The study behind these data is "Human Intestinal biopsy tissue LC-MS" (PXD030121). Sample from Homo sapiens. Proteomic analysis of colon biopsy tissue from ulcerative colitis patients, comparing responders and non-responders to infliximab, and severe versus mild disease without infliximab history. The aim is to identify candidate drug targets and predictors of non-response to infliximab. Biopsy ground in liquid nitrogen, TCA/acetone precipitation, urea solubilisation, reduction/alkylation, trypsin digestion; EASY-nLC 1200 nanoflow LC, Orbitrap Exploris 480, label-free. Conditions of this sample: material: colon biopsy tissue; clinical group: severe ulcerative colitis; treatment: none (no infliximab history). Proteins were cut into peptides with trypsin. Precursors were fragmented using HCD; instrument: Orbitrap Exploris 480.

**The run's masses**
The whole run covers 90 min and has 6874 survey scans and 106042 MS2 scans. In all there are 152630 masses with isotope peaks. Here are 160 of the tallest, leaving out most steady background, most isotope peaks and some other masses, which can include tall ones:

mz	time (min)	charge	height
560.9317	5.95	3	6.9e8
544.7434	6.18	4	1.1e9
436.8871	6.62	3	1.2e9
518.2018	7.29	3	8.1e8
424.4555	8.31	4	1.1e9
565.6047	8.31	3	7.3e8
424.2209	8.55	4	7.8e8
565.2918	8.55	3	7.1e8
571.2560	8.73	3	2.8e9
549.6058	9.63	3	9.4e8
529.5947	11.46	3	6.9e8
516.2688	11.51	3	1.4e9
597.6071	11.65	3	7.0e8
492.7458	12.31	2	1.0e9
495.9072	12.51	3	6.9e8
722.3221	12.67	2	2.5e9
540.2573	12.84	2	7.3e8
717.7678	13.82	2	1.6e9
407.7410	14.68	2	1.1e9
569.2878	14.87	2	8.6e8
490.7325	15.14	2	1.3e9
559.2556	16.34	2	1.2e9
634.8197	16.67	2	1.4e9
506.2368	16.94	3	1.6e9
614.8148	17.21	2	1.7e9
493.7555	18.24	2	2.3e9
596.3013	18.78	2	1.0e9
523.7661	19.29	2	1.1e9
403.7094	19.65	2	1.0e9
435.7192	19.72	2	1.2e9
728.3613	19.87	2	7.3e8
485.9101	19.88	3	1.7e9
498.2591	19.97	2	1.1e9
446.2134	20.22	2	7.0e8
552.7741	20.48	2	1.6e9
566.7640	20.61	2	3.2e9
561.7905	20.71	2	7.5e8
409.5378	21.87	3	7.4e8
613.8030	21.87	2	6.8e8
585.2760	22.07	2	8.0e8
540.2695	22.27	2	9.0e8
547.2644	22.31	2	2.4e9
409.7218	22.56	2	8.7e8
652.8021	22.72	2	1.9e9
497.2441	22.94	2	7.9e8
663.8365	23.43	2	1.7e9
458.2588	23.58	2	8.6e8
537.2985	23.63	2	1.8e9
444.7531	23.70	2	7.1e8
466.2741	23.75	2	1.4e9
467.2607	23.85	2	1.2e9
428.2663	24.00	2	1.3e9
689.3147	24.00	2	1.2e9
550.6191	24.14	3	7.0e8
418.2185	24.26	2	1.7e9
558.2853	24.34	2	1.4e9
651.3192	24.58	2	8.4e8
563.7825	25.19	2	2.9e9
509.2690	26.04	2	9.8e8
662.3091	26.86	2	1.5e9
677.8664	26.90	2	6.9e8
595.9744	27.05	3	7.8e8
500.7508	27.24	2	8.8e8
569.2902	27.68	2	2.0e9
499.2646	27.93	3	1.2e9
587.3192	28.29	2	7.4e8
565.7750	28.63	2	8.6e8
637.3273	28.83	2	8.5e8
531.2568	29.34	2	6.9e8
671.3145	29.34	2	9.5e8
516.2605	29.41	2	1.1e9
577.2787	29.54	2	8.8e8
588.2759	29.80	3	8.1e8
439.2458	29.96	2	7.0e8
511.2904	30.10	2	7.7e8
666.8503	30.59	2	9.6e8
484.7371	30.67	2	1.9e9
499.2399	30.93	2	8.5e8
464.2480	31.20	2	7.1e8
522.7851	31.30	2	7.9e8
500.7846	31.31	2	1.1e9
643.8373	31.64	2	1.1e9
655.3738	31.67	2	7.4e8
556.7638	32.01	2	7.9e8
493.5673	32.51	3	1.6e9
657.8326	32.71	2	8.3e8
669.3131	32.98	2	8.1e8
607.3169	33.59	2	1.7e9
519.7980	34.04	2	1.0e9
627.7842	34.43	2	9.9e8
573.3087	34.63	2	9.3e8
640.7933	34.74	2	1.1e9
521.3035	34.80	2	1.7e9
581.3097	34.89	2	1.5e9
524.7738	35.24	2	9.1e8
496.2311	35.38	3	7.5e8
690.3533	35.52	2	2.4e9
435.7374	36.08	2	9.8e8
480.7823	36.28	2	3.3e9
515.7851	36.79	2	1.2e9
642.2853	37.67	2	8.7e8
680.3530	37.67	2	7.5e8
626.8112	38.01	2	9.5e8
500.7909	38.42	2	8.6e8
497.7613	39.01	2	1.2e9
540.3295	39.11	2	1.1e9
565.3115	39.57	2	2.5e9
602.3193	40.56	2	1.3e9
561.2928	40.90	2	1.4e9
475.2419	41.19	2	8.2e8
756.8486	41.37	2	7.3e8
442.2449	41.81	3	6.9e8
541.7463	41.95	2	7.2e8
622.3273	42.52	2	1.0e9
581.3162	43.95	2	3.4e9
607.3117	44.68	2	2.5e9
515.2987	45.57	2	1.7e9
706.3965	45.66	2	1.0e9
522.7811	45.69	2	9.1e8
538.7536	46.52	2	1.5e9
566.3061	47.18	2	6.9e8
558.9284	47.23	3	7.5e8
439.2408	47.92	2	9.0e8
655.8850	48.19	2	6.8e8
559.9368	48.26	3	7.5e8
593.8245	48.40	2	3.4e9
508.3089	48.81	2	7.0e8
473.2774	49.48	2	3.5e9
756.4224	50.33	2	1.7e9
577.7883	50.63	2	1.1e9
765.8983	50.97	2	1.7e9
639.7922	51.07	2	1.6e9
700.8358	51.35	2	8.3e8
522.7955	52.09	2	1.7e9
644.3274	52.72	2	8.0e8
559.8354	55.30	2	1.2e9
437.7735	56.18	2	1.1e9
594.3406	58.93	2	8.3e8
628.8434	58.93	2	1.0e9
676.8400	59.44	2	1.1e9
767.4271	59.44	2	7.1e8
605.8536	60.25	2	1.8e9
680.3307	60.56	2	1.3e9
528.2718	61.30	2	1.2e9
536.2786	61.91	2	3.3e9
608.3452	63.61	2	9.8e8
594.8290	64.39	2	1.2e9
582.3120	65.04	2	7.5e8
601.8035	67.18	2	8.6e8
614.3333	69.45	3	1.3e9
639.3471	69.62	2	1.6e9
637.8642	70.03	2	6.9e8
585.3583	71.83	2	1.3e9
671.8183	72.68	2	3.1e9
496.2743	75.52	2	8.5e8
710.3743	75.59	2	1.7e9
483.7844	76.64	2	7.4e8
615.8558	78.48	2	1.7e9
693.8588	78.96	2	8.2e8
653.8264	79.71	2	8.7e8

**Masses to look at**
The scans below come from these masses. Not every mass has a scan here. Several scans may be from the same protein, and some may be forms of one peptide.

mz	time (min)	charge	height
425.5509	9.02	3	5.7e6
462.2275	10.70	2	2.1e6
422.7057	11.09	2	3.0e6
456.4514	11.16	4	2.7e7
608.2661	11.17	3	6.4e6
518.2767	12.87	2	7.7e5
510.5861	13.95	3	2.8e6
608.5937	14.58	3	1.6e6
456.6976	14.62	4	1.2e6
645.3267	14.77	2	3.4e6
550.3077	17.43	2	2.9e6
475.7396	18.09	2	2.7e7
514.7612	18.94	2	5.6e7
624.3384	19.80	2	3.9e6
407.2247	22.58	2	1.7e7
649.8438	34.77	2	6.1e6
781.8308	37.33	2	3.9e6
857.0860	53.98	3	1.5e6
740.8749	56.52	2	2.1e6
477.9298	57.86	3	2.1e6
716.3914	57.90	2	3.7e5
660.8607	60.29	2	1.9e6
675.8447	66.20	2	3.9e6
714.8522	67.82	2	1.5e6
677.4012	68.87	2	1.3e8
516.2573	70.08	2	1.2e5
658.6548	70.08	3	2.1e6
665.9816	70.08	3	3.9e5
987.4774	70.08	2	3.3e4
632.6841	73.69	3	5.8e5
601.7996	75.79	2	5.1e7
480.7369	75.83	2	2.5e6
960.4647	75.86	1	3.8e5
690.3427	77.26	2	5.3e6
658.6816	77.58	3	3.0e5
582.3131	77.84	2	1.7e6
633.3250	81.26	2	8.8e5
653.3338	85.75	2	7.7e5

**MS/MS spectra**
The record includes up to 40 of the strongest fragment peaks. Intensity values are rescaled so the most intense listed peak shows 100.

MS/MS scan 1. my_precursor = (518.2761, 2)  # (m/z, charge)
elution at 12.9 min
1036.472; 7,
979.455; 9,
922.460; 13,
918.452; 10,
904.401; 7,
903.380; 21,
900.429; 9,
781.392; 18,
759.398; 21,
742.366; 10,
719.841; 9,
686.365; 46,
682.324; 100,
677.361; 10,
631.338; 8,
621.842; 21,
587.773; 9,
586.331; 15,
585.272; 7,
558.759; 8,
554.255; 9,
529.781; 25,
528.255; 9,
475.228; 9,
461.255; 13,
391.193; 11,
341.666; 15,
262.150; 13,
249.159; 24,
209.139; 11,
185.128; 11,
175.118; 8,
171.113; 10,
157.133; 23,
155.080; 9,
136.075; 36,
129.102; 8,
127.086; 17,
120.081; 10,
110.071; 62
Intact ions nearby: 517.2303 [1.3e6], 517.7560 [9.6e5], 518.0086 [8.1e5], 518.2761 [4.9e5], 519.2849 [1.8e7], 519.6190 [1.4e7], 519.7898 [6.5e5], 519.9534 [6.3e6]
Fragment assignments: 631.34 is y(5), 759.40 is y(6), 922.46 is y(7), 129.10 is y(1)-H2O, 742.37 is y(6)-NH3, 249.16 is a(2), 136.08 is Y immonium
Candidate: LYQDQLQK (very likely, 90%)
From: Torsin-1B (TOR1B, O14657)

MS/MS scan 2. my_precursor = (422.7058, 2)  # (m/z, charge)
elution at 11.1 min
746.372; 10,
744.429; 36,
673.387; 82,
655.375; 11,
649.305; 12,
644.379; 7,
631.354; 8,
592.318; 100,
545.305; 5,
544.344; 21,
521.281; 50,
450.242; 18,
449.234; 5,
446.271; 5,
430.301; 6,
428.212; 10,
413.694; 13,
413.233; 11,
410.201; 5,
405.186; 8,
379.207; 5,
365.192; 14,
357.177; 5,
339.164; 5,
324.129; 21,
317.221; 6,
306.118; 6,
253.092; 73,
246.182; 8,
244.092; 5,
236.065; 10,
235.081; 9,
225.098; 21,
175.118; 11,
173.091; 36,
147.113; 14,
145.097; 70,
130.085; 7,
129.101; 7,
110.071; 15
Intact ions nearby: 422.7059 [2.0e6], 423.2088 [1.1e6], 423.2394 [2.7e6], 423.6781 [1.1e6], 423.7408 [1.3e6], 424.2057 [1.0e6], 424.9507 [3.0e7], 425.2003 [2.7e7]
Fragment assignments: 175.12 is y(1), 379.21 is y(3), 450.24 is y(4), 521.28 is y(5), 592.32 is y(6), 365.19 is y(7)++, 253.09 is b(2), 324.13 is b(3), 235.08 is b(2)-H2O, 306.12 is b(3)-H2O, 225.10 is a(2), 110.07 is H immonium
Candidate: DHAAAFGR (near certain, 99%)
From: Glyoxalase domain-containing protein 4 (GLOD4, Q9HC38)

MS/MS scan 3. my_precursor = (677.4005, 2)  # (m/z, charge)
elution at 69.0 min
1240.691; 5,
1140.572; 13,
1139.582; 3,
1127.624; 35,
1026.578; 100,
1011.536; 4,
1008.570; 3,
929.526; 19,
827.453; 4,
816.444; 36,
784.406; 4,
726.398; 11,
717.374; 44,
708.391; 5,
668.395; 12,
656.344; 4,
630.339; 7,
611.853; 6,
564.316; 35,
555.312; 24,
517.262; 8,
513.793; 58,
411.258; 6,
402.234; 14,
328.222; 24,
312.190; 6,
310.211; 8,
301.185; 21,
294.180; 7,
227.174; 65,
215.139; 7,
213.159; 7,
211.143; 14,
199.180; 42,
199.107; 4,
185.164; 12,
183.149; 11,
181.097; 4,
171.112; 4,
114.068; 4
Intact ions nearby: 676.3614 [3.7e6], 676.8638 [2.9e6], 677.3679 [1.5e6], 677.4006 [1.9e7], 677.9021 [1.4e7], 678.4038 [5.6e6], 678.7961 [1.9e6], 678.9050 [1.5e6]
Fragment assignments: 301.19 is y(3), 402.23 is y(4), 517.26 is y(5), 630.34 is y(6), 717.37 is y(7), 816.44 is y(8), 929.53 is y(9), 1026.58 is y(10), 513.79 is y(10)++, 1127.62 is y(11), 564.32 is y(11)++, 227.17 is b(2), 328.22 is b(3), 1008.57 is y(10)-H2O, 555.31 is y(11)-H2O++, 611.85 is y(12)-H2O++, 310.21 is b(3)-H2O, 199.18 is a(2), 668.40 is precursor-H2O++, 171.11 is internal TP-CO, 181.10 is internal TP-H2O, 183.15 is internal PL-CO, 185.16 is internal LV-CO, 199.11 is internal TP, 211.14 is internal PL, 213.16 is internal LV, 215.14 is internal LT, 294.18 is internal LTP-H2O, 312.19 is internal LTP, 411.26 is internal TPLV
Candidate: ILTPLVSLDTPGK (near certain, 99%)
From: Glyoxalase domain-containing protein 4 (GLOD4, Q9HC38)

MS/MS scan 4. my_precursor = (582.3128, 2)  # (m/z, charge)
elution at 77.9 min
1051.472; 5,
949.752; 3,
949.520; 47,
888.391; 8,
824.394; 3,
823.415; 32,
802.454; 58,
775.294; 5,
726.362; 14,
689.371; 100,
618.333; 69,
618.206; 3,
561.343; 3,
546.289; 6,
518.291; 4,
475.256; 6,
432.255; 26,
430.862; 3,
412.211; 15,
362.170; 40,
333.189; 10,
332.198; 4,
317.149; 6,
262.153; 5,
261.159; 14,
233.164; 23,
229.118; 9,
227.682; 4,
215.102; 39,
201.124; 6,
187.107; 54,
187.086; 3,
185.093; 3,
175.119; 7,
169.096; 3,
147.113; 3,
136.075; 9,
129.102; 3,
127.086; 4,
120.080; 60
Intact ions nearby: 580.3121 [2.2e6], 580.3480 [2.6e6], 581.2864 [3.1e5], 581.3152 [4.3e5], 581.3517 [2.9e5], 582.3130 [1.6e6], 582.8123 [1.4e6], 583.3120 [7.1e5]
Fragment assignments: 175.12 is y(1), 262.15 is y(2), 333.19 is y(3), 432.26 is y(4), 618.33 is y(5), 689.37 is y(6), 802.45 is y(7), 949.52 is y(8), 215.10 is b(2), 362.17 is b(3), 475.26 is b(4), 546.29 is b(5), 187.11 is a(2), 233.16 is internal FL-CO, 261.16 is internal FL, 332.20 is internal FLA, 120.08 is F immonium
Candidate: DVFLAWVASR (near certain, 99%)
From: TOX high mobility group box family member 4 (TOX4, O94842)

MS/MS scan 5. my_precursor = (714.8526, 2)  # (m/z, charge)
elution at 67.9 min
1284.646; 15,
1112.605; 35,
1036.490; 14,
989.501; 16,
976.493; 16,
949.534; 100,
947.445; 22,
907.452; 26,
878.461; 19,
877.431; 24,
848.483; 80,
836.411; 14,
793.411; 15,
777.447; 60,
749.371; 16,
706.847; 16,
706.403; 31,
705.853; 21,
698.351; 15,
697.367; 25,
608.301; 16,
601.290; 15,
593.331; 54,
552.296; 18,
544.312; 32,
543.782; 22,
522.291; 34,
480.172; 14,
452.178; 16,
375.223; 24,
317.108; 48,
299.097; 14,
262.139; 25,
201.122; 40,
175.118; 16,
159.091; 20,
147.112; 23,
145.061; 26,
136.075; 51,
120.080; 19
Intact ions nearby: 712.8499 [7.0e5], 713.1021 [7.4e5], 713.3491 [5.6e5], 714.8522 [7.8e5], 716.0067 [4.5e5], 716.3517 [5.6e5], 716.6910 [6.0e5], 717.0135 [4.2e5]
Fragment assignments: 147.11 is y(1), 262.14 is y(2), 375.22 is y(3), 522.29 is y(4), 593.33 is y(5), 777.45 is y(7), 848.48 is y(8), 949.53 is y(9), 1112.61 is y(10), 1284.65 is y(12), 145.06 is b(2), 317.11 is b(4), 480.17 is b(5), 299.10 is b(4)-H2O, 452.18 is a(5), 705.85 is precursor-H2O++, 120.08 is F immonium, 136.08 is Y immonium
Candidate: GSGDYTAAIAFLDK (near certain, 99%)
From: DnaJ homolog subfamily C member 3 (DNAJC3, Q13217)

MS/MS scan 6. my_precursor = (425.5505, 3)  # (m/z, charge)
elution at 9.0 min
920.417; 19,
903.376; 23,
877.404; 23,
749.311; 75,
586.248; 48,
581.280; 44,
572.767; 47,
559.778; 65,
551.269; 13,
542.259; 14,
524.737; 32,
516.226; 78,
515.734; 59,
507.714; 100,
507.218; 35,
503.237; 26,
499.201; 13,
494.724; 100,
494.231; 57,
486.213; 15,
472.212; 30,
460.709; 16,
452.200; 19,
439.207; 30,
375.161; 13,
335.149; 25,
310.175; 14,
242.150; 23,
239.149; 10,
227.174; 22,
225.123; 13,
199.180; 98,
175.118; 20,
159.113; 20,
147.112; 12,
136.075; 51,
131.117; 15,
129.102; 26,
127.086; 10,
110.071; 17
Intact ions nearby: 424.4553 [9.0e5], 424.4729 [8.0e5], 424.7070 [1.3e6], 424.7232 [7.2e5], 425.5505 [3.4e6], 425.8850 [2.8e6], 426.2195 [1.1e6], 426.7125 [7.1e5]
Fragment assignments: 175.12 is y(1), 335.15 is y(2), 472.21 is y(3), 586.25 is y(4), 749.31 is y(5), 375.16 is y(5)++, 920.42 is y(6), 460.71 is y(6)++, 524.74 is y(7)++, 581.28 is y(8)++, 227.17 is b(2), 452.20 is y(6)-NH3++, 516.23 is y(7)-NH3++, 572.77 is y(8)-NH3++, 542.26 is b(8)-NH3++, 199.18 is a(2), 242.15 is internal LQ, 110.07 is H immonium, 136.08 is Y immonium
Candidate: ILQK(carb)YNHC(cam)R (very likely, 85%)
From: UTP--glucose-1-phosphate uridylyltransferase (UGP2, Q16851)

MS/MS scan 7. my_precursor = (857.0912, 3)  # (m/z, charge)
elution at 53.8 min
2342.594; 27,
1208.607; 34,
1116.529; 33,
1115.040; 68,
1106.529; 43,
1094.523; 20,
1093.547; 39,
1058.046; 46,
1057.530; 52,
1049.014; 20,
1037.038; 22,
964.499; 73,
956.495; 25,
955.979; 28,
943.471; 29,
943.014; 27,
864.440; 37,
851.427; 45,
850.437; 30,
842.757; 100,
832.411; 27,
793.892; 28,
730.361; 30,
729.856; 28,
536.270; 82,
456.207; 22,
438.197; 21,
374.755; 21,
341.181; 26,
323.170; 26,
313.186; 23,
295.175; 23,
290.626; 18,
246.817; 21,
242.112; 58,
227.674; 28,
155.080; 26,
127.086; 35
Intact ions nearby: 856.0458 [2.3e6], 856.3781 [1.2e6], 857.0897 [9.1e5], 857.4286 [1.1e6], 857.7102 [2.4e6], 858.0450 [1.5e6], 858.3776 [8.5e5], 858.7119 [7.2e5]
Fragment assignments: 536.27 is y(4), 864.44 is y(7), 729.86 is y(12)++, 793.89 is y(13)++, 850.44 is y(14)++, 964.50 is y(16)++, 1057.53 is y(17)++, 1115.04 is y(18)++, 155.08 is b(2), 242.11 is b(3), 341.18 is b(4), 456.21 is b(5), 955.98 is y(16)-NH3++, 1049.01 is y(17)-NH3++, 1106.53 is y(18)-NH3++, 323.17 is b(4)-H2O, 438.20 is b(5)-H2O, 1093.55 is b(10)-H2O, 1094.52 is b(10)-NH3, 127.09 is a(2), 313.19 is a(4), 851.43 is precursor-NH3+++, 730.36 is y(12)++ isotope
Candidate: GPSVDWGK(carb)IQRPPEDSIQPYEK (toss-up, 40%)
From: UTP--glucose-1-phosphate uridylyltransferase (UGP2, Q16851), if the peptide is right

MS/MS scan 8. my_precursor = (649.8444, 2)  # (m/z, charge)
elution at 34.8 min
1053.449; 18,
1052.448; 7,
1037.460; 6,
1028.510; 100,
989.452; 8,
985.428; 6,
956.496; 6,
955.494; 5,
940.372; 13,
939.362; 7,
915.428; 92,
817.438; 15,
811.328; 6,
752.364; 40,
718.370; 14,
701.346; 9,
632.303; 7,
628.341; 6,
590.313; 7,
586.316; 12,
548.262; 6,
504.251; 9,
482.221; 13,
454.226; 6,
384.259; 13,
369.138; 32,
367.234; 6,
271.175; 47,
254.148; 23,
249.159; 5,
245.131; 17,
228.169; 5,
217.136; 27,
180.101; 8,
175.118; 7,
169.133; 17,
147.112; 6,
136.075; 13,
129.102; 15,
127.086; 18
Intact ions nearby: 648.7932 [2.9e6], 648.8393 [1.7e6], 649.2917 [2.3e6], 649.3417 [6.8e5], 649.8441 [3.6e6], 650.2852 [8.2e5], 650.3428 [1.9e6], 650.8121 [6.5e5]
Fragment assignments: 175.12 is y(1), 504.25 is y(4), 752.36 is y(6), 915.43 is y(7), 1028.51 is y(8), 271.18 is b(2), 384.26 is b(3), 254.15 is b(2)-NH3, 367.23 is b(3)-NH3, 136.08 is Y immonium
Candidate: VK(carb)IYTFNQSR (likely, 80%) / (carb)-VKIYTFNQSR (long shot, 5%)
From: UTP--glucose-1-phosphate uridylyltransferase (UGP2, Q16851)

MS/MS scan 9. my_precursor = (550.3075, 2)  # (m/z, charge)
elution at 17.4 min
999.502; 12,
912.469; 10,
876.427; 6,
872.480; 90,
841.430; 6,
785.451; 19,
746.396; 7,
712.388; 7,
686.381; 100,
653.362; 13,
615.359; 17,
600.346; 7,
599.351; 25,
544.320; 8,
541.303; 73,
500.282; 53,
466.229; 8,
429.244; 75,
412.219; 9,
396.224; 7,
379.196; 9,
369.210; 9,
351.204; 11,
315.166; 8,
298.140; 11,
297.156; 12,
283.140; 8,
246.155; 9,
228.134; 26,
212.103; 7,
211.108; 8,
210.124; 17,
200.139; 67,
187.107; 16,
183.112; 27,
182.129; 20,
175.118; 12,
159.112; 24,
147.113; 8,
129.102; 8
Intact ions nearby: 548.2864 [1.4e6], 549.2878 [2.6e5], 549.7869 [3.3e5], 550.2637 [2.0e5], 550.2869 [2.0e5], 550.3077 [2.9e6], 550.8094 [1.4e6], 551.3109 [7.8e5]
Fragment assignments: 147.11 is y(1), 429.24 is y(4), 500.28 is y(5), 599.35 is y(6), 686.38 is y(7), 785.45 is y(8), 872.48 is y(9), 228.13 is b(2), 315.17 is b(3), 129.10 is y(1)-H2O, 412.22 is y(4)-NH3, 210.12 is b(2)-H2O, 211.11 is b(2)-NH3, 297.16 is b(3)-H2O, 298.14 is b(3)-NH3, 396.22 is b(4)-H2O, 653.36 is b(7)-H2O, 200.14 is a(2), 541.30 is precursor-H2O++, 159.11 is internal VS-CO, 187.11 is internal VS, 212.10 is internal PN, 283.14 is internal APN
Candidate: QVSVSVAPNAK (near certain, 99%)
From: Inter-alpha-trypsin inhibitor heavy chain H4 (ITIH4, Q14624)

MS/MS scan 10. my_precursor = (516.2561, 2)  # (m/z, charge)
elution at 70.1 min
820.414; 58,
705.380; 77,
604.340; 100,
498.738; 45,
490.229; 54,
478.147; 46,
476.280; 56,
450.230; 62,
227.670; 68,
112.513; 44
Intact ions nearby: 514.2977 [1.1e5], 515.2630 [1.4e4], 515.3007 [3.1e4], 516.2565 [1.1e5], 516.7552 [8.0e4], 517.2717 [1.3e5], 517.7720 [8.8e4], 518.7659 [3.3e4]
Fragment assignments: 476.28 is y(4), 604.34 is y(6), 705.38 is y(7), 820.41 is y(8), 450.23 is y(9)-H2O++
Candidate: NPDTGAISTR (very likely, 90%)
From: Cadherin-1 (CDH1, P12830)

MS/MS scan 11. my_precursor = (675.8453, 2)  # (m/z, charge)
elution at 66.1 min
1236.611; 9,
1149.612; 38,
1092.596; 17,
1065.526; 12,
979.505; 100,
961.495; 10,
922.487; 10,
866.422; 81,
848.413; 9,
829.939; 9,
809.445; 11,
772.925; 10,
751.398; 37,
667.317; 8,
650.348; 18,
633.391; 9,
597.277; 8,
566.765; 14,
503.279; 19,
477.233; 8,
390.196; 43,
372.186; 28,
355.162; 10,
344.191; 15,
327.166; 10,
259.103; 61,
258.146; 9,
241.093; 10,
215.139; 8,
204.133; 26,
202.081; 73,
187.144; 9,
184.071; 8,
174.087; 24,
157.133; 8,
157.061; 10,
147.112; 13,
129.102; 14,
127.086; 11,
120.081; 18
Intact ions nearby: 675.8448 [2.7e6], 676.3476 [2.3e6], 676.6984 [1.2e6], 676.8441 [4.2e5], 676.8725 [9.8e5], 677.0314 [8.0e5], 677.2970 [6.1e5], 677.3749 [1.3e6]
Fragment assignments: 147.11 is y(1), 204.13 is y(2), 390.20 is y(4), 503.28 is y(5), 650.35 is y(6), 751.40 is y(7), 866.42 is y(8), 979.51 is y(9), 1092.60 is y(10), 1149.61 is y(11), 202.08 is b(2), 259.10 is b(3), 372.19 is b(4), 848.41 is b(8), 961.50 is b(9), 129.10 is y(1)-H2O, 184.07 is b(2)-H2O, 241.09 is b(3)-H2O, 355.16 is b(4)-NH3, 174.09 is a(2), 344.19 is a(4), 258.15 is internal SGL, 477.23 is internal LDTF, 120.08 is F immonium
Candidate: NSGLLDTFIGEGK (near certain, 99%)
From: UTP--glucose-1-phosphate uridylyltransferase (UGP2, Q16851)

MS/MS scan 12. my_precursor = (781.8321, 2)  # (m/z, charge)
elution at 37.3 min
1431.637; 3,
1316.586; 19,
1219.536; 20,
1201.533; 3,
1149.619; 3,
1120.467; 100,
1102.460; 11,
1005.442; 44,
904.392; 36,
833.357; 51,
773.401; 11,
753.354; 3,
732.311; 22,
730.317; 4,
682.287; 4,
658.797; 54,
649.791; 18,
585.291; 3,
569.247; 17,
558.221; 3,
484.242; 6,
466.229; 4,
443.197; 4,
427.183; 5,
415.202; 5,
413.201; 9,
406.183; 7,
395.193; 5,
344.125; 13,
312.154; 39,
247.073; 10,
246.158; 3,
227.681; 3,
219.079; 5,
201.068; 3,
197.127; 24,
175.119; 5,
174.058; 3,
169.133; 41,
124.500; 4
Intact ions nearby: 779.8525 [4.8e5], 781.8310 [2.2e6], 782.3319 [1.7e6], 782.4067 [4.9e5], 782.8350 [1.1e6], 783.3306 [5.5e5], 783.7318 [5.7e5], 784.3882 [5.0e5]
Fragment assignments: 175.12 is y(1), 246.16 is y(2), 406.18 is y(3), 569.25 is y(4), 732.31 is y(5), 833.36 is y(6), 904.39 is y(7), 1005.44 is y(8), 1120.47 is y(9), 1219.54 is y(10), 1316.59 is y(11), 658.80 is y(11)++, 247.07 is b(2), 344.13 is b(3), 443.20 is b(4), 558.22 is b(5), 1102.46 is y(9)-H2O, 1201.53 is y(10)-H2O, 649.79 is y(11)-H2O++, 219.08 is a(2), 415.20 is a(4), 169.13 is internal PV-CO, 197.13 is internal PV, 312.15 is internal DPV, 413.20 is internal PVDT, 427.18 is internal DPVD
Candidate: MDPVDTATYYC(cam)AR (near certain, 99%)
From: Immunoglobulin heavy variable 2-70D (IGHV2-70D, A0A0C4DH43) (or a close relative)

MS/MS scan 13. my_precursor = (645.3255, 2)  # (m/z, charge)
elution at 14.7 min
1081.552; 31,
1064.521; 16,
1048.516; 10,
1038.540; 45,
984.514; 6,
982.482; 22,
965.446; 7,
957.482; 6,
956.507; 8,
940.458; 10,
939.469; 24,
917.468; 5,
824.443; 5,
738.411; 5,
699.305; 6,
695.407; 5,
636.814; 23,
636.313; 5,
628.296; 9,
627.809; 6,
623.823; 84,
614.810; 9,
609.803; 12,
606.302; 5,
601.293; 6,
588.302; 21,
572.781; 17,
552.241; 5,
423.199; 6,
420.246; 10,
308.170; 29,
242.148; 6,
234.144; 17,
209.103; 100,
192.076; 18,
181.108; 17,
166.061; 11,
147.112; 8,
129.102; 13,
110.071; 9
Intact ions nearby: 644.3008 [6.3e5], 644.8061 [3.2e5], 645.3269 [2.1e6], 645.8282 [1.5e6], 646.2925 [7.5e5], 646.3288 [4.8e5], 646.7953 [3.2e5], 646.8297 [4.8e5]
Fragment assignments: 147.11 is y(1), 234.14 is y(2), 420.25 is y(4), 738.41 is y(6), 982.48 is y(8), 1081.55 is y(9), 609.80 is y(10)++, 209.10 is b(2), 308.17 is b(3), 423.20 is b(4), 552.24 is b(5), 699.31 is b(6), 129.10 is y(1)-H2O, 965.45 is y(8)-NH3, 1064.52 is y(9)-NH3, 601.29 is y(10)-NH3++, 181.11 is a(2), 636.31 is precursor-H2O++, 636.81 is precursor-NH3++, 110.07 is H immonium
Candidate: AHVDEFK(carb)SVSK (very likely, 90%)
From: UTP--glucose-1-phosphate uridylyltransferase (UGP2, Q16851)

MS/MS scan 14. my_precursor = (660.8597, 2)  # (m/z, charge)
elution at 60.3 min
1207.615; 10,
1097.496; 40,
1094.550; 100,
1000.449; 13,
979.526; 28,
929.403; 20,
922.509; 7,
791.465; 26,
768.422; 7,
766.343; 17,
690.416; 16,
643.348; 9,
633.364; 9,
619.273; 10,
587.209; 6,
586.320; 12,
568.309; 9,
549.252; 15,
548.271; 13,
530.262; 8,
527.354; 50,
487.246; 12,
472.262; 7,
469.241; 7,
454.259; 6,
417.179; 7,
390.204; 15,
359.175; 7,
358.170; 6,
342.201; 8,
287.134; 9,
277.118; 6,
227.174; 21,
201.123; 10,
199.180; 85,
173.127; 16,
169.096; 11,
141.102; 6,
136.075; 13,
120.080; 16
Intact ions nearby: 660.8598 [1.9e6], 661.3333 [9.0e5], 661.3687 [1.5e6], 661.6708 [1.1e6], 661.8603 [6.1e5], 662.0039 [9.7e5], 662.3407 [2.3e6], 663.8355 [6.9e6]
Fragment assignments: 527.35 is y(5), 690.42 is y(6), 791.47 is y(7), 922.51 is y(8), 979.53 is y(9), 1094.55 is y(10), 227.17 is b(2), 342.20 is b(3), 530.26 is b(5), 199.18 is a(2), 417.18 is internal IDGM, 136.08 is Y immonium
Candidate: IIDGMTYPGIIK (near certain, 99%)
From: Inter-alpha-trypsin inhibitor heavy chain H4 (ITIH4, Q14624)

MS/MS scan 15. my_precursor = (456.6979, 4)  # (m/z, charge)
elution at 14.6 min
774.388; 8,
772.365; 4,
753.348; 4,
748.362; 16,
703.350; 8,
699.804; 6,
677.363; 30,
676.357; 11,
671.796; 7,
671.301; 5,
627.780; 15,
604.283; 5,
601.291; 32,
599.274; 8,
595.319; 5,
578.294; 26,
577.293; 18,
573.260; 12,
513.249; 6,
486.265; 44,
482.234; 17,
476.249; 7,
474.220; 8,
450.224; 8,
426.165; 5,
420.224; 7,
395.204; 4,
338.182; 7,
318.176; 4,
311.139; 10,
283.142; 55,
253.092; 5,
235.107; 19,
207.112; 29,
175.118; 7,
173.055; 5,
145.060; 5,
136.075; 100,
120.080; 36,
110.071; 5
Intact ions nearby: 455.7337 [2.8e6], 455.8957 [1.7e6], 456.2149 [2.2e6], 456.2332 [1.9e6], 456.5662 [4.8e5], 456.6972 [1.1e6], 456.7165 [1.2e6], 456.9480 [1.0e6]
Fragment assignments: 175.12 is y(1), 338.18 is y(2), 604.28 is y(4), 703.35 is y(5), 774.39 is y(6), 513.25 is y(8)++, 599.27 is y(10)++, 627.78 is y(11)++, 671.30 is y(12)++, 699.80 is y(13)++, 311.14 is b(2), 426.17 is b(3), 283.14 is a(2), 145.06 is internal GS, 173.06 is internal DG, 110.07 is H immonium, 120.08 is F immonium, 136.08 is Y immonium
Candidate: YFDGSGGN(deam)NHAVEHYR (very likely, 90%) / YFDGSGGNN(deam)HAVEHYR (long shot, 10%)
From: Ubiquitin carboxyl-terminal hydrolase 5 (USP5, P45974)

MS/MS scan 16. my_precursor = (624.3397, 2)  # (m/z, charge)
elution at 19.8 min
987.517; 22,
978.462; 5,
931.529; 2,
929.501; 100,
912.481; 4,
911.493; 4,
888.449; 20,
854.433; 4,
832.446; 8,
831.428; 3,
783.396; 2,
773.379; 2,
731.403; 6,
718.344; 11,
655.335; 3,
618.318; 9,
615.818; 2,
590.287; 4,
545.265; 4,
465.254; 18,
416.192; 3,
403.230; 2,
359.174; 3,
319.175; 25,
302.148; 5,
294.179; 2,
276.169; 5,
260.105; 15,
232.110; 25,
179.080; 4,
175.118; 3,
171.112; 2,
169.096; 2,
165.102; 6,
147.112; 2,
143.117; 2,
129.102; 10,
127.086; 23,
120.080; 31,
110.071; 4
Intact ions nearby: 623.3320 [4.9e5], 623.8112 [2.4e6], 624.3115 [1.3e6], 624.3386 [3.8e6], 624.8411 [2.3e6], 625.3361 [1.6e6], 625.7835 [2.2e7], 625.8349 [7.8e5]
Fragment assignments: 147.11 is y(1), 403.23 is y(3), 618.32 is y(5), 731.40 is y(6), 832.45 is y(7), 929.50 is y(8), 465.25 is y(8)++, 319.18 is b(2), 129.10 is y(1)-H2O, 911.49 is y(8)-H2O, 912.48 is y(8)-NH3, 302.15 is b(2)-NH3, 615.82 is precursor-NH3++, 655.34 is internal PTLSQQ, 120.08 is F immonium
Candidate: FK(carb)PTLSQQQK (very likely, 90%)
From: Inter-alpha-trypsin inhibitor heavy chain H4 (ITIH4, Q14624)

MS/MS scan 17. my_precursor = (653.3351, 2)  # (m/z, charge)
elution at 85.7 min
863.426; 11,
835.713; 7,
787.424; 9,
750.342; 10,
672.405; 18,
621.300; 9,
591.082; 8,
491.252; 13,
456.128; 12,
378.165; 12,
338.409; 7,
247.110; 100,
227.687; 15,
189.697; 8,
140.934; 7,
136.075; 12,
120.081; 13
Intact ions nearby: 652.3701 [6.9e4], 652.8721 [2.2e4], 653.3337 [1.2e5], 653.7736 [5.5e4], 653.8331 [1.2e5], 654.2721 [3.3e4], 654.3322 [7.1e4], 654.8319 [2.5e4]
Fragment assignments: 247.11 is y(2), 378.17 is b(3), 491.25 is b(4), 750.34 is b(6), 863.43 is b(7), 136.08 is Y immonium
Candidate: VDYIMQLPVPM (very likely, 90%)
From: Ubiquitin carboxyl-terminal hydrolase 5 (USP5, P45974)

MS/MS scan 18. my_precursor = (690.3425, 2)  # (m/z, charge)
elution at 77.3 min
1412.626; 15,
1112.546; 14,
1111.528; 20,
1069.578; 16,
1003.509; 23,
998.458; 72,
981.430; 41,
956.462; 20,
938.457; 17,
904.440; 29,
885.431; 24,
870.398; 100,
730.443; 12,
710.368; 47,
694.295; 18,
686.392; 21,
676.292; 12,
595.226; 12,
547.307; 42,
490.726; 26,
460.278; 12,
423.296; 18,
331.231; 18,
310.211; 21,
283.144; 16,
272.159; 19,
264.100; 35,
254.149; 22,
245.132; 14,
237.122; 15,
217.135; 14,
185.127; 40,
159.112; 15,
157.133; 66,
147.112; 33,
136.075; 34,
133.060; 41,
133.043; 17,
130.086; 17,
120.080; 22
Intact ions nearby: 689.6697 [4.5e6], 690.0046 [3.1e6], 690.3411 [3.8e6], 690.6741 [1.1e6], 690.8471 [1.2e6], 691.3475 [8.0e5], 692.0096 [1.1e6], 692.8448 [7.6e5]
Fragment assignments: 133.06 is y(1), 264.10 is y(2), 686.39 is y(6), 595.23 is b(5), 694.30 is b(6), 904.44 is b(8), 1003.51 is b(9), 676.29 is b(6)-H2O, 237.12 is a(2), 310.21 is internal VPL, 423.30 is internal PLVL, 136.08 is Y immonium
Candidate: TYNTDVPLVLMN (near certain, 99%)
From: UTP--glucose-1-phosphate uridylyltransferase (UGP2, Q16851)

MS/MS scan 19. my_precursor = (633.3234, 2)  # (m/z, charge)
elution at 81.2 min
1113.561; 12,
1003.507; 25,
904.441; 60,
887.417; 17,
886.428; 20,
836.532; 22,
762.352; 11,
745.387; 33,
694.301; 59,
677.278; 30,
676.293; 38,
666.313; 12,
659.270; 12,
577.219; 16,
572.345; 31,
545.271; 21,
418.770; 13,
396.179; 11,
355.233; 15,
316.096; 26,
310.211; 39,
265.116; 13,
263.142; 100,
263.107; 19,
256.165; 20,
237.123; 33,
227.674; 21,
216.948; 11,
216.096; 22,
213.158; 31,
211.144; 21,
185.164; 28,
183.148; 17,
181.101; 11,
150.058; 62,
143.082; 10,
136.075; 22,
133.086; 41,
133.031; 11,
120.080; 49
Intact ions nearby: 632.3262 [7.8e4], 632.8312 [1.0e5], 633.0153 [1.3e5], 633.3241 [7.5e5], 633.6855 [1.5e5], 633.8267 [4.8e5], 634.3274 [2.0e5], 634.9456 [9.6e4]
Compared with scan 18, this peptide measures about 114.04 Da lighter. The peaks in common include that scan's b(6), b(8) and b(9). Shifted by that mass: that scan's y(2) to 150.06 (y(1) here), y(6) to 572.35 (y(5) here).
Fragment assignments: 150.06 is y(1), 263.14 is y(2), 572.35 is y(5), 265.12 is b(2), 694.30 is b(6), 904.44 is b(8), 1003.51 is b(9), 577.22 is b(5)-H2O, 676.29 is b(6)-H2O, 677.28 is b(6)-NH3, 886.43 is b(8)-H2O, 887.42 is b(8)-NH3, 237.12 is a(2), 666.31 is a(6), 183.15 is internal PL-CO, 185.16 is internal LV-CO, 211.14 is internal PL, 213.16 is internal LV, 216.10 is internal NT, 310.21 is internal VPL, 136.08 is Y immonium
Candidate: TYNTDVPLVLM (near certain, 99%)
From: UTP--glucose-1-phosphate uridylyltransferase (UGP2, Q16851)

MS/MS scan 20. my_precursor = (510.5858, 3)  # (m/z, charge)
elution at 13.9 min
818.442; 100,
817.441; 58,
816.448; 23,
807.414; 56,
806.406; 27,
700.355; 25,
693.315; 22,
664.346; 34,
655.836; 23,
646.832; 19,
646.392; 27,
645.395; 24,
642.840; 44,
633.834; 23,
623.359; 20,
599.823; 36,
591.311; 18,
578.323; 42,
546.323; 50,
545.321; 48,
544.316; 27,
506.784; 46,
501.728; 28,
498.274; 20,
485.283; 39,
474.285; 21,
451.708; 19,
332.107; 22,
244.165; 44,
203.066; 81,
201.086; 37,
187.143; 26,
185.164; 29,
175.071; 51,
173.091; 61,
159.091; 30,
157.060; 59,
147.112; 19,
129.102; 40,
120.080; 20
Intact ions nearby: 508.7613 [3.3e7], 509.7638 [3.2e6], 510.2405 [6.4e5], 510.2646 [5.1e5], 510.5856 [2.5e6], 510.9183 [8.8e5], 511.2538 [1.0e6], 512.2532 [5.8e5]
Fragment assignments: 147.11 is y(1), 244.17 is y(2), 623.36 is y(5), 506.78 is y(8)++, 599.82 is y(9)++, 664.35 is y(10)++, 203.07 is b(2), 332.11 is b(3), 129.10 is y(1)-H2O, 498.27 is y(8)-NH3++, 591.31 is y(9)-NH3++, 655.84 is y(10)-NH3++, 175.07 is a(2), 120.08 is F immonium, 159.09 is W immonium
Candidate: SDEWFAK(carb)HNKPK (likely, 70%) / SDEWFAKHNK(carb)PK (long shot, 5%)
From: Glyoxalase domain-containing protein 4 (GLOD4, Q9HC38), if the peptide is right

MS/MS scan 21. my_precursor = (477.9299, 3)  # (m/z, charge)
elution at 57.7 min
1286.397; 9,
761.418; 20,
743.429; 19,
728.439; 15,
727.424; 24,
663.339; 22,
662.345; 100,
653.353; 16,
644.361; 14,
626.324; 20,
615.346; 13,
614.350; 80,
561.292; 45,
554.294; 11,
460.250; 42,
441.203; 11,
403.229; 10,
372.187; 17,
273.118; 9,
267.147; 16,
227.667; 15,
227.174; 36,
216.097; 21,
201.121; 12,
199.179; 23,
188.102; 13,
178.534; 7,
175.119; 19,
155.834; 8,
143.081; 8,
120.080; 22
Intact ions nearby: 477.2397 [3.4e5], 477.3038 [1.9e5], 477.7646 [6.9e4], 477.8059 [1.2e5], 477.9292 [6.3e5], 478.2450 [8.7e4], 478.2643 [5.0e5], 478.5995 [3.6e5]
Fragment assignments: 175.12 is y(1), 403.23 is y(3), 460.25 is y(4), 561.29 is y(5), 662.35 is y(6), 761.42 is y(7), 216.10 is b(2), 273.12 is b(3), 372.19 is b(4), 554.29 is b(6)-H2O, 653.35 is b(7)-H2O, 188.10 is a(2), 201.12 is internal IS
Candidate: NTGVISVVTTGLDR (near certain, 99%)
From: Cadherin-1 (CDH1, P12830)

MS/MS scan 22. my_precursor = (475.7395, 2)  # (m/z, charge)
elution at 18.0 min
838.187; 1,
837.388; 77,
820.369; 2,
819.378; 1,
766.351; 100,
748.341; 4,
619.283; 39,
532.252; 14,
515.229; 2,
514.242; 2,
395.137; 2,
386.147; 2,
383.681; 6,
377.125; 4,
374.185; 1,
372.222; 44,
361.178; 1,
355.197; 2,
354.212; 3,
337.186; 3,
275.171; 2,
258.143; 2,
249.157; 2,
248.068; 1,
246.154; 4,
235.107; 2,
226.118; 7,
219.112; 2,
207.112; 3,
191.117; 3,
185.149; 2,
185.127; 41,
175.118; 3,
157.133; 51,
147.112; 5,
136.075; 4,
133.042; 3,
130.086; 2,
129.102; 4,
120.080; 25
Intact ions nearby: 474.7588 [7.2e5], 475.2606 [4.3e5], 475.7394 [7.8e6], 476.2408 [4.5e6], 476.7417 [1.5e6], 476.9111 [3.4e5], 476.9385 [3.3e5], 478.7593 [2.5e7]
Fragment assignments: 147.11 is y(1), 275.17 is y(2), 372.22 is y(3), 532.25 is y(4), 619.28 is y(5), 766.35 is y(6), 383.68 is y(6)++, 837.39 is y(7), 185.13 is b(2), 129.10 is y(1)-H2O, 130.09 is y(1)-NH3, 258.14 is y(2)-NH3, 354.21 is y(3)-H2O, 355.20 is y(3)-NH3, 514.24 is y(4)-H2O, 515.23 is y(4)-NH3, 748.34 is y(6)-H2O, 819.38 is y(7)-H2O, 820.37 is y(7)-NH3, 157.13 is a(2), 191.12 is internal AF-CO, 207.11 is internal FS-CO, 219.11 is internal AF, 226.12 is internal PQ, 235.11 is internal FS, 248.07 is internal SC(cam), 377.13 is internal FSC(cam)-H2O, 386.15 is internal C(cam)PQ, 395.14 is internal FSC(cam), 120.08 is F immonium, 133.04 is C(cam) immonium
Candidate: IAFSC(cam)PQK (near certain, 99%)
From: Glyoxalase domain-containing protein 4 (GLOD4, Q9HC38)

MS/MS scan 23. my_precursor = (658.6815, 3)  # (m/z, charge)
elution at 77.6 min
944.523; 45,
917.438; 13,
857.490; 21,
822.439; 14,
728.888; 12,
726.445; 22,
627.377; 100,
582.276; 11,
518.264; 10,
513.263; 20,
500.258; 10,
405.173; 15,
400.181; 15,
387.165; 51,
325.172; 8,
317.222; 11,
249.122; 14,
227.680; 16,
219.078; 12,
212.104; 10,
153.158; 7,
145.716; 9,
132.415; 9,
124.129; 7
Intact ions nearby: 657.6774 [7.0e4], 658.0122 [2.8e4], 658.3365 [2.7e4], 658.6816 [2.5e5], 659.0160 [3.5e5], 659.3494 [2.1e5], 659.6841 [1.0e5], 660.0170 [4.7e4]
Fragment assignments: 317.22 is y(3), 627.38 is y(6), 726.45 is y(7), 857.49 is y(8), 944.52 is y(9), 728.89 is y(14)++, 405.17 is b(3), 518.26 is b(4), 917.44 is b(8), 387.17 is b(3)-H2O, 500.26 is b(4)-H2O, 249.12 is a(2), 212.10 is internal PN, 219.08 is internal SM, 400.18 is internal PSSQ, 513.26 is internal PSSQI
Candidate: EFQLPSSQISMVPNVGLK (very likely, 90%)
From: Bactericidal permeability-increasing protein (BPI, P17213)

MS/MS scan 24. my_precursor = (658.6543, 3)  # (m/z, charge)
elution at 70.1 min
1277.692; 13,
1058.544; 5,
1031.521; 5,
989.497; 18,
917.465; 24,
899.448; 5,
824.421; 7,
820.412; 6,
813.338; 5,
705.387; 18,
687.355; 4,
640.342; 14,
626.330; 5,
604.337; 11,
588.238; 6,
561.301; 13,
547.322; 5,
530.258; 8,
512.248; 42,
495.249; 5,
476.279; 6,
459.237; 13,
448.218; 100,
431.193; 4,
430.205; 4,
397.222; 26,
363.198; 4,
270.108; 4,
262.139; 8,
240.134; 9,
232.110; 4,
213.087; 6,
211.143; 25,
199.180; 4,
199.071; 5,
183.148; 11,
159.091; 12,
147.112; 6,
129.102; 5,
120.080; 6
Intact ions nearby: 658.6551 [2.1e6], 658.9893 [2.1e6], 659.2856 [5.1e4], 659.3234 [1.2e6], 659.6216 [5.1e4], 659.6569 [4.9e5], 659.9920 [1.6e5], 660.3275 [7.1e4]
Against scan 10, this peptide measures about 942.44 Da heavier. The two peak together, so the shorter may have broken off the longer in the ion source. Recurring here: that scan's y(4), y(6), y(7) and y(8).
Fragment assignments: 363.20 is y(3), 476.28 is y(4), 547.32 is y(5), 604.34 is y(6), 705.39 is y(7), 820.41 is y(8), 917.47 is y(9), 459.24 is y(9)++, 588.24 is b(5), 899.45 is y(9)-H2O, 199.07 is b(2)-H2O, 270.11 is b(3)-H2O, 813.34 is b(7)-NH3, 159.09 is W immonium
Candidate: DTANWLEINPDTGAISTR (near certain, 99%)
From: Cadherin-1 (CDH1, P12830)

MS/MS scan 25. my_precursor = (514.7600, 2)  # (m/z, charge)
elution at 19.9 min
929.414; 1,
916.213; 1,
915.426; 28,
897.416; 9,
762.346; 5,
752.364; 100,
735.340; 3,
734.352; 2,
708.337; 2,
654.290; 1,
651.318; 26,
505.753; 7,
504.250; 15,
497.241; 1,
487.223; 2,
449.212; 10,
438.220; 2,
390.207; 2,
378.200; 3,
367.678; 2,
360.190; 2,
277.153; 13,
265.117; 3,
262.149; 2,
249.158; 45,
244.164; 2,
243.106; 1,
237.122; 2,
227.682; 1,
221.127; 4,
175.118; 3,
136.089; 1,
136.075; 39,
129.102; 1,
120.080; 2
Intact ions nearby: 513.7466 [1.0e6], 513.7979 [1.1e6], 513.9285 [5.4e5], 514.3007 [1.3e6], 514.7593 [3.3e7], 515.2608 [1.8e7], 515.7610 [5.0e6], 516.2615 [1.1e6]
Fragment assignments: 175.12 is y(1), 262.15 is y(2), 390.21 is y(3), 504.25 is y(4), 651.32 is y(5), 752.36 is y(6), 915.43 is y(7), 277.15 is b(2), 378.20 is b(3), 487.22 is y(4)-NH3, 734.35 is y(6)-H2O, 735.34 is y(6)-NH3, 367.68 is y(6)-H2O++, 897.42 is y(7)-H2O, 449.21 is y(7)-H2O++, 360.19 is b(3)-H2O, 249.16 is a(2), 505.75 is precursor-H2O++, 237.12 is internal YT-CO, 243.11 is internal NQ, 265.12 is internal YT, 120.08 is F immonium, 136.08 is Y immonium
Candidate: IYTFNQSR (near certain, 99%)
From: UTP--glucose-1-phosphate uridylyltransferase (UGP2, Q16851)

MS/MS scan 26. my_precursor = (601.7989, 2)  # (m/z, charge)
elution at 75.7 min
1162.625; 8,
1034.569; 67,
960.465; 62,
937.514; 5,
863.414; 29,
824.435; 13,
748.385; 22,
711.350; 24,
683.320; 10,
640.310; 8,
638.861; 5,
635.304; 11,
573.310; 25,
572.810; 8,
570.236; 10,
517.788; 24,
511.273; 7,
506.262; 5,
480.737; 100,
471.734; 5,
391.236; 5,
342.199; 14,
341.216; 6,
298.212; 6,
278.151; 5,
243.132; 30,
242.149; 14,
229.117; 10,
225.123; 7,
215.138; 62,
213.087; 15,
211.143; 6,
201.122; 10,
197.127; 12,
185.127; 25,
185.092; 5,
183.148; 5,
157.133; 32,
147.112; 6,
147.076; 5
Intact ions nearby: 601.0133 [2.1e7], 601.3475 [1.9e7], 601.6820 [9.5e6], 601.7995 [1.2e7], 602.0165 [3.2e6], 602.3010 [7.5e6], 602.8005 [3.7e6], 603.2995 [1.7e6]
Fragment assignments: 147.11 is y(1), 278.15 is y(2), 391.24 is y(3), 506.26 is y(4), 635.30 is y(5), 748.39 is y(6), 863.41 is y(7), 960.47 is y(8), 480.74 is y(8)++, 243.13 is b(2), 471.73 is y(8)-H2O++, 225.12 is b(2)-H2O, 215.14 is a(2), 183.15 is internal LP-CO, 185.09 is internal PD-CO, 201.12 is internal DL-CO, 211.14 is internal LP, 213.09 is internal PD, 229.12 is internal DL, 570.24 is internal PDLED, 683.32 is internal PDLEDL
Candidate: ELPDLEDLMK (near certain, 99%)
From: Glyoxalase domain-containing protein 4 (GLOD4, Q9HC38)
Apparently also in the isolation window: ALIEVLQPLIAEHQAR/3 at m/z 601.01, with 185.13 is b(2), 298.21 is b(3), 511.27 is y(4), 640.31 is y(5), 711.35 is y(6), 824.44 is y(7), 937.51 is y(8), 1034.57 is y(9), 1162.63 is y(10)

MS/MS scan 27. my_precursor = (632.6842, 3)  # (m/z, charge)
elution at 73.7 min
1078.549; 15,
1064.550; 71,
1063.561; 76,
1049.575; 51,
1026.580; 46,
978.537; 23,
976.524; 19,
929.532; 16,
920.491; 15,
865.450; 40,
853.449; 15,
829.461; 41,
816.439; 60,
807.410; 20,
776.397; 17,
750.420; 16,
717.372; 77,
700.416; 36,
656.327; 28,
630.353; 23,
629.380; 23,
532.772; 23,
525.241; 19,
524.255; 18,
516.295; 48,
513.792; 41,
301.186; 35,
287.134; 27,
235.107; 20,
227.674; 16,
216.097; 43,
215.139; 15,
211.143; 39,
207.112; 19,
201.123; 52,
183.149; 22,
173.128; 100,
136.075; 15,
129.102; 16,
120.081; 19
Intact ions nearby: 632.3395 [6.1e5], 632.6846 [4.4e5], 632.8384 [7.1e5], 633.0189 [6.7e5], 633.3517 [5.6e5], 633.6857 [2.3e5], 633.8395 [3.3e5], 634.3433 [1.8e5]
Fragment assignments: 301.19 is y(3), 630.35 is y(6), 717.37 is y(7), 816.44 is y(8), 929.53 is y(9), 1026.58 is y(10), 513.79 is y(10)++, 656.33 is b(5), 129.10 is y(1)-H2O, 525.24 is b(4)-H2O, 853.45 is b(7)-NH3, 1063.56 is b(9)-NH3, 216.10 is a(2)
Candidate: ENQK(carb)ILTPLVSLDTPGK (toss-up, 40%)
From: Glyoxalase domain-containing protein 4 (GLOD4, Q9HC38), if the peptide is right

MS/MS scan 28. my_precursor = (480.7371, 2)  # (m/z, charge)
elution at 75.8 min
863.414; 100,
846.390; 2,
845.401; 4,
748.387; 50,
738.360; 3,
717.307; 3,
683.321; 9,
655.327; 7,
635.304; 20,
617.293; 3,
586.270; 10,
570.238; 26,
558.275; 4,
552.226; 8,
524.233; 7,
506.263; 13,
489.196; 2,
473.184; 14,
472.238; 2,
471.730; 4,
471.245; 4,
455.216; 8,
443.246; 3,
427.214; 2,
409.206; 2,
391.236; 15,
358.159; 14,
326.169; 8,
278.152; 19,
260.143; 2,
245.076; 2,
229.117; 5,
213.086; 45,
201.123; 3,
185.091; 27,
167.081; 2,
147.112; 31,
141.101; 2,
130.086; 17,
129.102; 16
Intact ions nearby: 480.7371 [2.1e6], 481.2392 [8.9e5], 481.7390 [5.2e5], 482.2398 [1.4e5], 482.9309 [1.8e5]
Relative to scan 26, this peptide measures about 242.12 Da lighter. Shared peaks include that scan's y(1), y(2), y(3), y(4), y(5), y(6) and y(7).
Fragment assignments: 147.11 is y(1), 278.15 is y(2), 391.24 is y(3), 506.26 is y(4), 635.30 is y(5), 748.39 is y(6), 863.41 is y(7), 213.09 is b(2), 326.17 is b(3), 455.22 is b(4), 570.24 is b(5), 683.32 is b(6), 129.10 is y(1)-H2O, 130.09 is y(1)-NH3, 260.14 is y(2)-H2O, 617.29 is y(5)-H2O, 845.40 is y(7)-H2O, 846.39 is y(7)-NH3, 552.23 is b(5)-H2O, 185.09 is a(2), 427.21 is a(4), 655.33 is a(6), 471.73 is precursor-H2O++, 201.12 is internal DL-CO, 229.12 is internal DL, 245.08 is internal ED, 358.16 is internal DLE, 471.25 is internal LEDL, 473.18 is internal DLED, 489.20 is internal EDLM
Candidate: PDLEDLMK (near certain, 99%)
From: Glyoxalase domain-containing protein 4 (GLOD4, Q9HC38)

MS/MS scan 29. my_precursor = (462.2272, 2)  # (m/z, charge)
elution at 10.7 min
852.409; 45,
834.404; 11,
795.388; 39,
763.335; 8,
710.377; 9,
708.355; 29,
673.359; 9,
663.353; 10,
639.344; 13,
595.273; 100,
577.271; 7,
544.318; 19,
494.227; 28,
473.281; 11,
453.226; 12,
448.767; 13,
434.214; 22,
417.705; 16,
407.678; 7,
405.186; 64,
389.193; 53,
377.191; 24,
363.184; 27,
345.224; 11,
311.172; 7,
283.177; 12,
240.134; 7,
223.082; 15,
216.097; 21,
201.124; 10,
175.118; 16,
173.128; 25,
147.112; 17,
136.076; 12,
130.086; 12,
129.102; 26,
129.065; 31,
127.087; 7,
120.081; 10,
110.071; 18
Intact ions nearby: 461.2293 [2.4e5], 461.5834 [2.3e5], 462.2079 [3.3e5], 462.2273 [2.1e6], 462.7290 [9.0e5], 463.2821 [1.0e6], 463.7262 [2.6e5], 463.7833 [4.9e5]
Fragment assignments: 147.11 is y(1), 363.18 is y(3), 494.23 is y(4), 595.27 is y(5), 708.36 is y(6), 795.39 is y(7), 852.41 is y(8), 129.07 is b(2), 216.10 is b(3), 129.10 is y(1)-H2O, 130.09 is y(1)-NH3, 389.19 is y(7)-H2O++, 834.40 is y(8)-H2O, 417.71 is y(8)-H2O++, 311.17 is b(4)-H2O, 453.23 is precursor-H2O++, 173.13 is internal SL-CO, 201.12 is internal SL
Candidate: AGSLTMSEK (near certain, 99%)
From: UTP--glucose-1-phosphate uridylyltransferase (UGP2, Q16851)

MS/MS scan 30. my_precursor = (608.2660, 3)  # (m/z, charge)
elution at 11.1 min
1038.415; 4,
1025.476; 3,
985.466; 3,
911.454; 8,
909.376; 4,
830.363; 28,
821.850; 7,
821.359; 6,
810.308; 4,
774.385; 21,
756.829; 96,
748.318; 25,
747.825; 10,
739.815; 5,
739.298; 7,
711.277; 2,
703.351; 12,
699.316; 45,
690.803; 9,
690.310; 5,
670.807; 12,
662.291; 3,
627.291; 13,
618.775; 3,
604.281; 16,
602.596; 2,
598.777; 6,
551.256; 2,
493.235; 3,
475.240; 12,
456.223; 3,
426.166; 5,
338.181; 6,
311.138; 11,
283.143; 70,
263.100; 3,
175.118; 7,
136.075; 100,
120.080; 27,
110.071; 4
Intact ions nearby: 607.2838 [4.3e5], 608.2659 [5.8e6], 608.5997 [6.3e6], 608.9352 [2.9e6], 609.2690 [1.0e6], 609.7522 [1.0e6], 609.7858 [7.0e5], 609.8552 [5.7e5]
Compared with scan 15, this peptide measures about 0.99 Da lighter. The peaks in common include scan 15's b(2), b(3), y(1), y(2), y(4), y(5) and y(6). Moved by the same mass, divided by the ion's charge: scan 15's y(10)++ to 598.78, y(11)++ to 627.29, y(12)++ to 670.81, y(13)++ to 699.32.
Fragment assignments: 175.12 is y(1), 338.18 is y(2), 475.24 is y(3), 604.28 is y(4), 703.35 is y(5), 774.39 is y(6), 911.45 is y(7), 456.22 is y(7)++, 1025.48 is y(8), 598.78 is y(10)++, 627.29 is y(11)++, 670.81 is y(12)++, 699.32 is y(13)++, 756.83 is y(14)++, 830.36 is y(15)++, 311.14 is b(2), 426.17 is b(3), 618.78 is y(11)-NH3++, 662.29 is y(12)-NH3++, 690.31 is y(13)-H2O++, 690.80 is y(13)-NH3++, 747.83 is y(14)-H2O++, 748.32 is y(14)-NH3++, 821.36 is y(15)-H2O++, 821.85 is y(15)-NH3++, 283.14 is a(2), 602.60 is precursor-NH3+++, 263.10 is internal FD, 110.07 is H immonium, 120.08 is F immonium, 136.08 is Y immonium
Candidate: YFDGSGGNNHAVEHYR (near certain, 99%)
From: Ubiquitin carboxyl-terminal hydrolase 5 (USP5, P45974)

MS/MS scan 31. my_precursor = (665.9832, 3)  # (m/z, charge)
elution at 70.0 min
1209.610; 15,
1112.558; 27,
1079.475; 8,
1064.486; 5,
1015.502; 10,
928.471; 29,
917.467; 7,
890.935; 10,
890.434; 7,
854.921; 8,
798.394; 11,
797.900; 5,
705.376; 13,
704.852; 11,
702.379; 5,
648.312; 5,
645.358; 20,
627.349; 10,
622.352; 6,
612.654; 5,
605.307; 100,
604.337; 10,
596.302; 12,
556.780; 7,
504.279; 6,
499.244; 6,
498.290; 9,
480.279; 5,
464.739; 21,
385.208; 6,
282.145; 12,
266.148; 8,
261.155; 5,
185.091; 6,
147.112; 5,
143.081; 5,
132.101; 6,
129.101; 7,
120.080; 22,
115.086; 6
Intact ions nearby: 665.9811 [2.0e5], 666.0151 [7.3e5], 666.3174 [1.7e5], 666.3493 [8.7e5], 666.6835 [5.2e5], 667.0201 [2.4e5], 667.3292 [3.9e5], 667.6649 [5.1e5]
Fragment assignments: 604.34 is y(6), 705.38 is y(7), 917.47 is y(9), 648.31 is y(12)++, 704.85 is y(13)++, 797.90 is y(14)++, 854.92 is y(15)++, 890.43 is y(16)++, 1079.48 is b(9), 890.94 is y(16)++ isotope
Candidate: DTANWLEINPDTGAISTR + a sodium ion in place of a proton (+21.982 Da) (site open) (toss-up, 40%)
From: Cadherin-1 (CDH1, P12830), if the peptide is right

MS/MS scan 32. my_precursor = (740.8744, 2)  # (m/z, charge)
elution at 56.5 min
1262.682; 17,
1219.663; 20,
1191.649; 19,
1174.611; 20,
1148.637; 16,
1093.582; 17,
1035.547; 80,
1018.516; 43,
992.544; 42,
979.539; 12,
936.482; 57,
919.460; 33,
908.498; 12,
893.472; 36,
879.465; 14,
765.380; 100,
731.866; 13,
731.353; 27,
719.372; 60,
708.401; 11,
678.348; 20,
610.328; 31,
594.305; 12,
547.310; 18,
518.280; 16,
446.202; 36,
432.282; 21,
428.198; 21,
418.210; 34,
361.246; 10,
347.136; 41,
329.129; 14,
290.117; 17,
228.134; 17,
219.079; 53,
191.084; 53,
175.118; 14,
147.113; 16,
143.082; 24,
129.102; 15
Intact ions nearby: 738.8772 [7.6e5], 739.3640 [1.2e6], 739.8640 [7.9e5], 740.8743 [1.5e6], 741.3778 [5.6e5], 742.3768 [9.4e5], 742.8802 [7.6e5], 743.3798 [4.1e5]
Fragment assignments: 147.11 is y(1), 361.25 is y(3), 432.28 is y(4), 547.31 is y(5), 678.35 is y(6), 765.38 is y(7), 936.48 is y(8), 1035.55 is y(9), 518.28 is y(9)++, 1191.65 is y(11), 1262.68 is y(12), 219.08 is b(2), 290.12 is b(3), 347.14 is b(4), 446.20 is b(5), 129.10 is y(1)-H2O, 919.46 is y(8)-NH3, 1018.52 is y(9)-NH3, 1174.61 is y(11)-NH3, 329.13 is b(4)-H2O, 428.20 is b(5)-H2O, 191.08 is a(2), 418.21 is a(5), 731.87 is precursor-H2O++, 228.13 is internal AGV
Candidate: SMAGVVK(carb)SMDATLK (very likely, 90%)
From: Charged multivesicular body protein 1b (CHMP1B, Q7LBR1)

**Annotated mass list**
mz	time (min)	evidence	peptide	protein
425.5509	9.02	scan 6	ILQK(carb)YNHC(cam)R	UGP2
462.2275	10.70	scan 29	AGSLTMSEK	UGP2
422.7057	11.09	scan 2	DHAAAFGR	GLOD4
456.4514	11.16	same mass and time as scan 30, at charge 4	YFDGSGGNNHAVEHYR	USP5
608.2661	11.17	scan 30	YFDGSGGNNHAVEHYR	USP5
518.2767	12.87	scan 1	LYQDQLQK	TOR1B
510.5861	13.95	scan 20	SDEWFAK(carb)HNKPK (uncertain)	GLOD4, if the peptide is right
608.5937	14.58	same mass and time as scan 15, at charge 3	YFDGSGGN(deam)NHAVEHYR (site uncertain)	USP5
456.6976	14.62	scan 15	YFDGSGGN(deam)NHAVEHYR (site uncertain)	USP5
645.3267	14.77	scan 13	AHVDEFK(carb)SVSK	UGP2
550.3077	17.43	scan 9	QVSVSVAPNAK	ITIH4
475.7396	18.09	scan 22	IAFSC(cam)PQK	GLOD4
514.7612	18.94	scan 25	IYTFNQSR	UGP2
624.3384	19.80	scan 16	FK(carb)PTLSQQQK	ITIH4
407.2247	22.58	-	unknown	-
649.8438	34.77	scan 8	VK(carb)IYTFNQSR (site uncertain)	UGP2
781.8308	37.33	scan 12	MDPVDTATYYC(cam)AR	IGHV2-70D (or a close relative)
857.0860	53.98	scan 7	GPSVDWGK(carb)IQRPPEDSIQPYEK (only a guess)	UGP2, if the peptide is right
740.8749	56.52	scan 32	SMAGVVK(carb)SMDATLK	CHMP1B
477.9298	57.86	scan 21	NTGVISVVTTGLDR	CDH1
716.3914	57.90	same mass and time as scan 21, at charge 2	NTGVISVVTTGLDR	CDH1
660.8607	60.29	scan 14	IIDGMTYPGIIK	ITIH4
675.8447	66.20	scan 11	NSGLLDTFIGEGK	UGP2
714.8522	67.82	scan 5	GSGDYTAAIAFLDK	DNAJC3
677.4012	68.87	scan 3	ILTPLVSLDTPGK	GLOD4
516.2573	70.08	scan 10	NPDTGAISTR	CDH1
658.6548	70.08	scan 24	DTANWLEINPDTGAISTR	CDH1
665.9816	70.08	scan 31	DTANWLEINPDTGAISTR, carrying a sodium ion in place of a proton (+21.982 Da) at an undetermined site (only a guess)	CDH1, if the peptide is right
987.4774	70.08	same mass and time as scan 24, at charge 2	DTANWLEINPDTGAISTR	CDH1
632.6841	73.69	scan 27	ENQK(carb)ILTPLVSLDTPGK (only a guess)	GLOD4, if the peptide is right
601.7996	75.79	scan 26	ELPDLEDLMK	GLOD4
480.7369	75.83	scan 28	PDLEDLMK	GLOD4
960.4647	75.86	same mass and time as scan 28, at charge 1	PDLEDLMK	GLOD4
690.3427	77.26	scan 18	TYNTDVPLVLMN	UGP2
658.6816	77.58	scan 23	EFQLPSSQISMVPNVGLK	BPI
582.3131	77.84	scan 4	DVFLAWVASR	TOX4
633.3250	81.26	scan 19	TYNTDVPLVLM	UGP2
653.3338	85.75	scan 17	VDYIMQLPVPM	USP5

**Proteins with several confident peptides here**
- Scans 2, 3, 22, 26 and 28: 5 peptides of Glyoxalase domain-containing protein 4 (GLOD4, Q9HC38). These scans cover residues 209-234 and 240-252 of its 313 residues. Scans 20 and 27 may belong here too.
- Scans 6, 8, 11, 13, 18, 19, 25 and 29: 8 peptides of UTP--glucose-1-phosphate uridylyltransferase (UGP2, Q16851). These scans cover residues 152-163, 174-192, 232-244, 313-323 and 413-421 of its 508 residues. Scan 7 may belong here too.
- Scans 9, 14 and 16: 3 peptides of Inter-alpha-trypsin inhibitor heavy chain H4 (ITIH4, Q14624). These scans cover residues 85-96, 129-139 and 215-224 of its 930 residues.
- Scans 10, 21 and 24: 3 peptides of Cadherin-1 (CDH1, P12830). These scans cover residues 322-335 and 528-545 of its 882 residues. Scan 31 may belong here too.
- Scans 15, 17 and 30: 2 peptides of Ubiquitin carboxyl-terminal hydrolase 5 (USP5, P45974). These scans cover residues 223-238 and 483-493 of its 858 residues.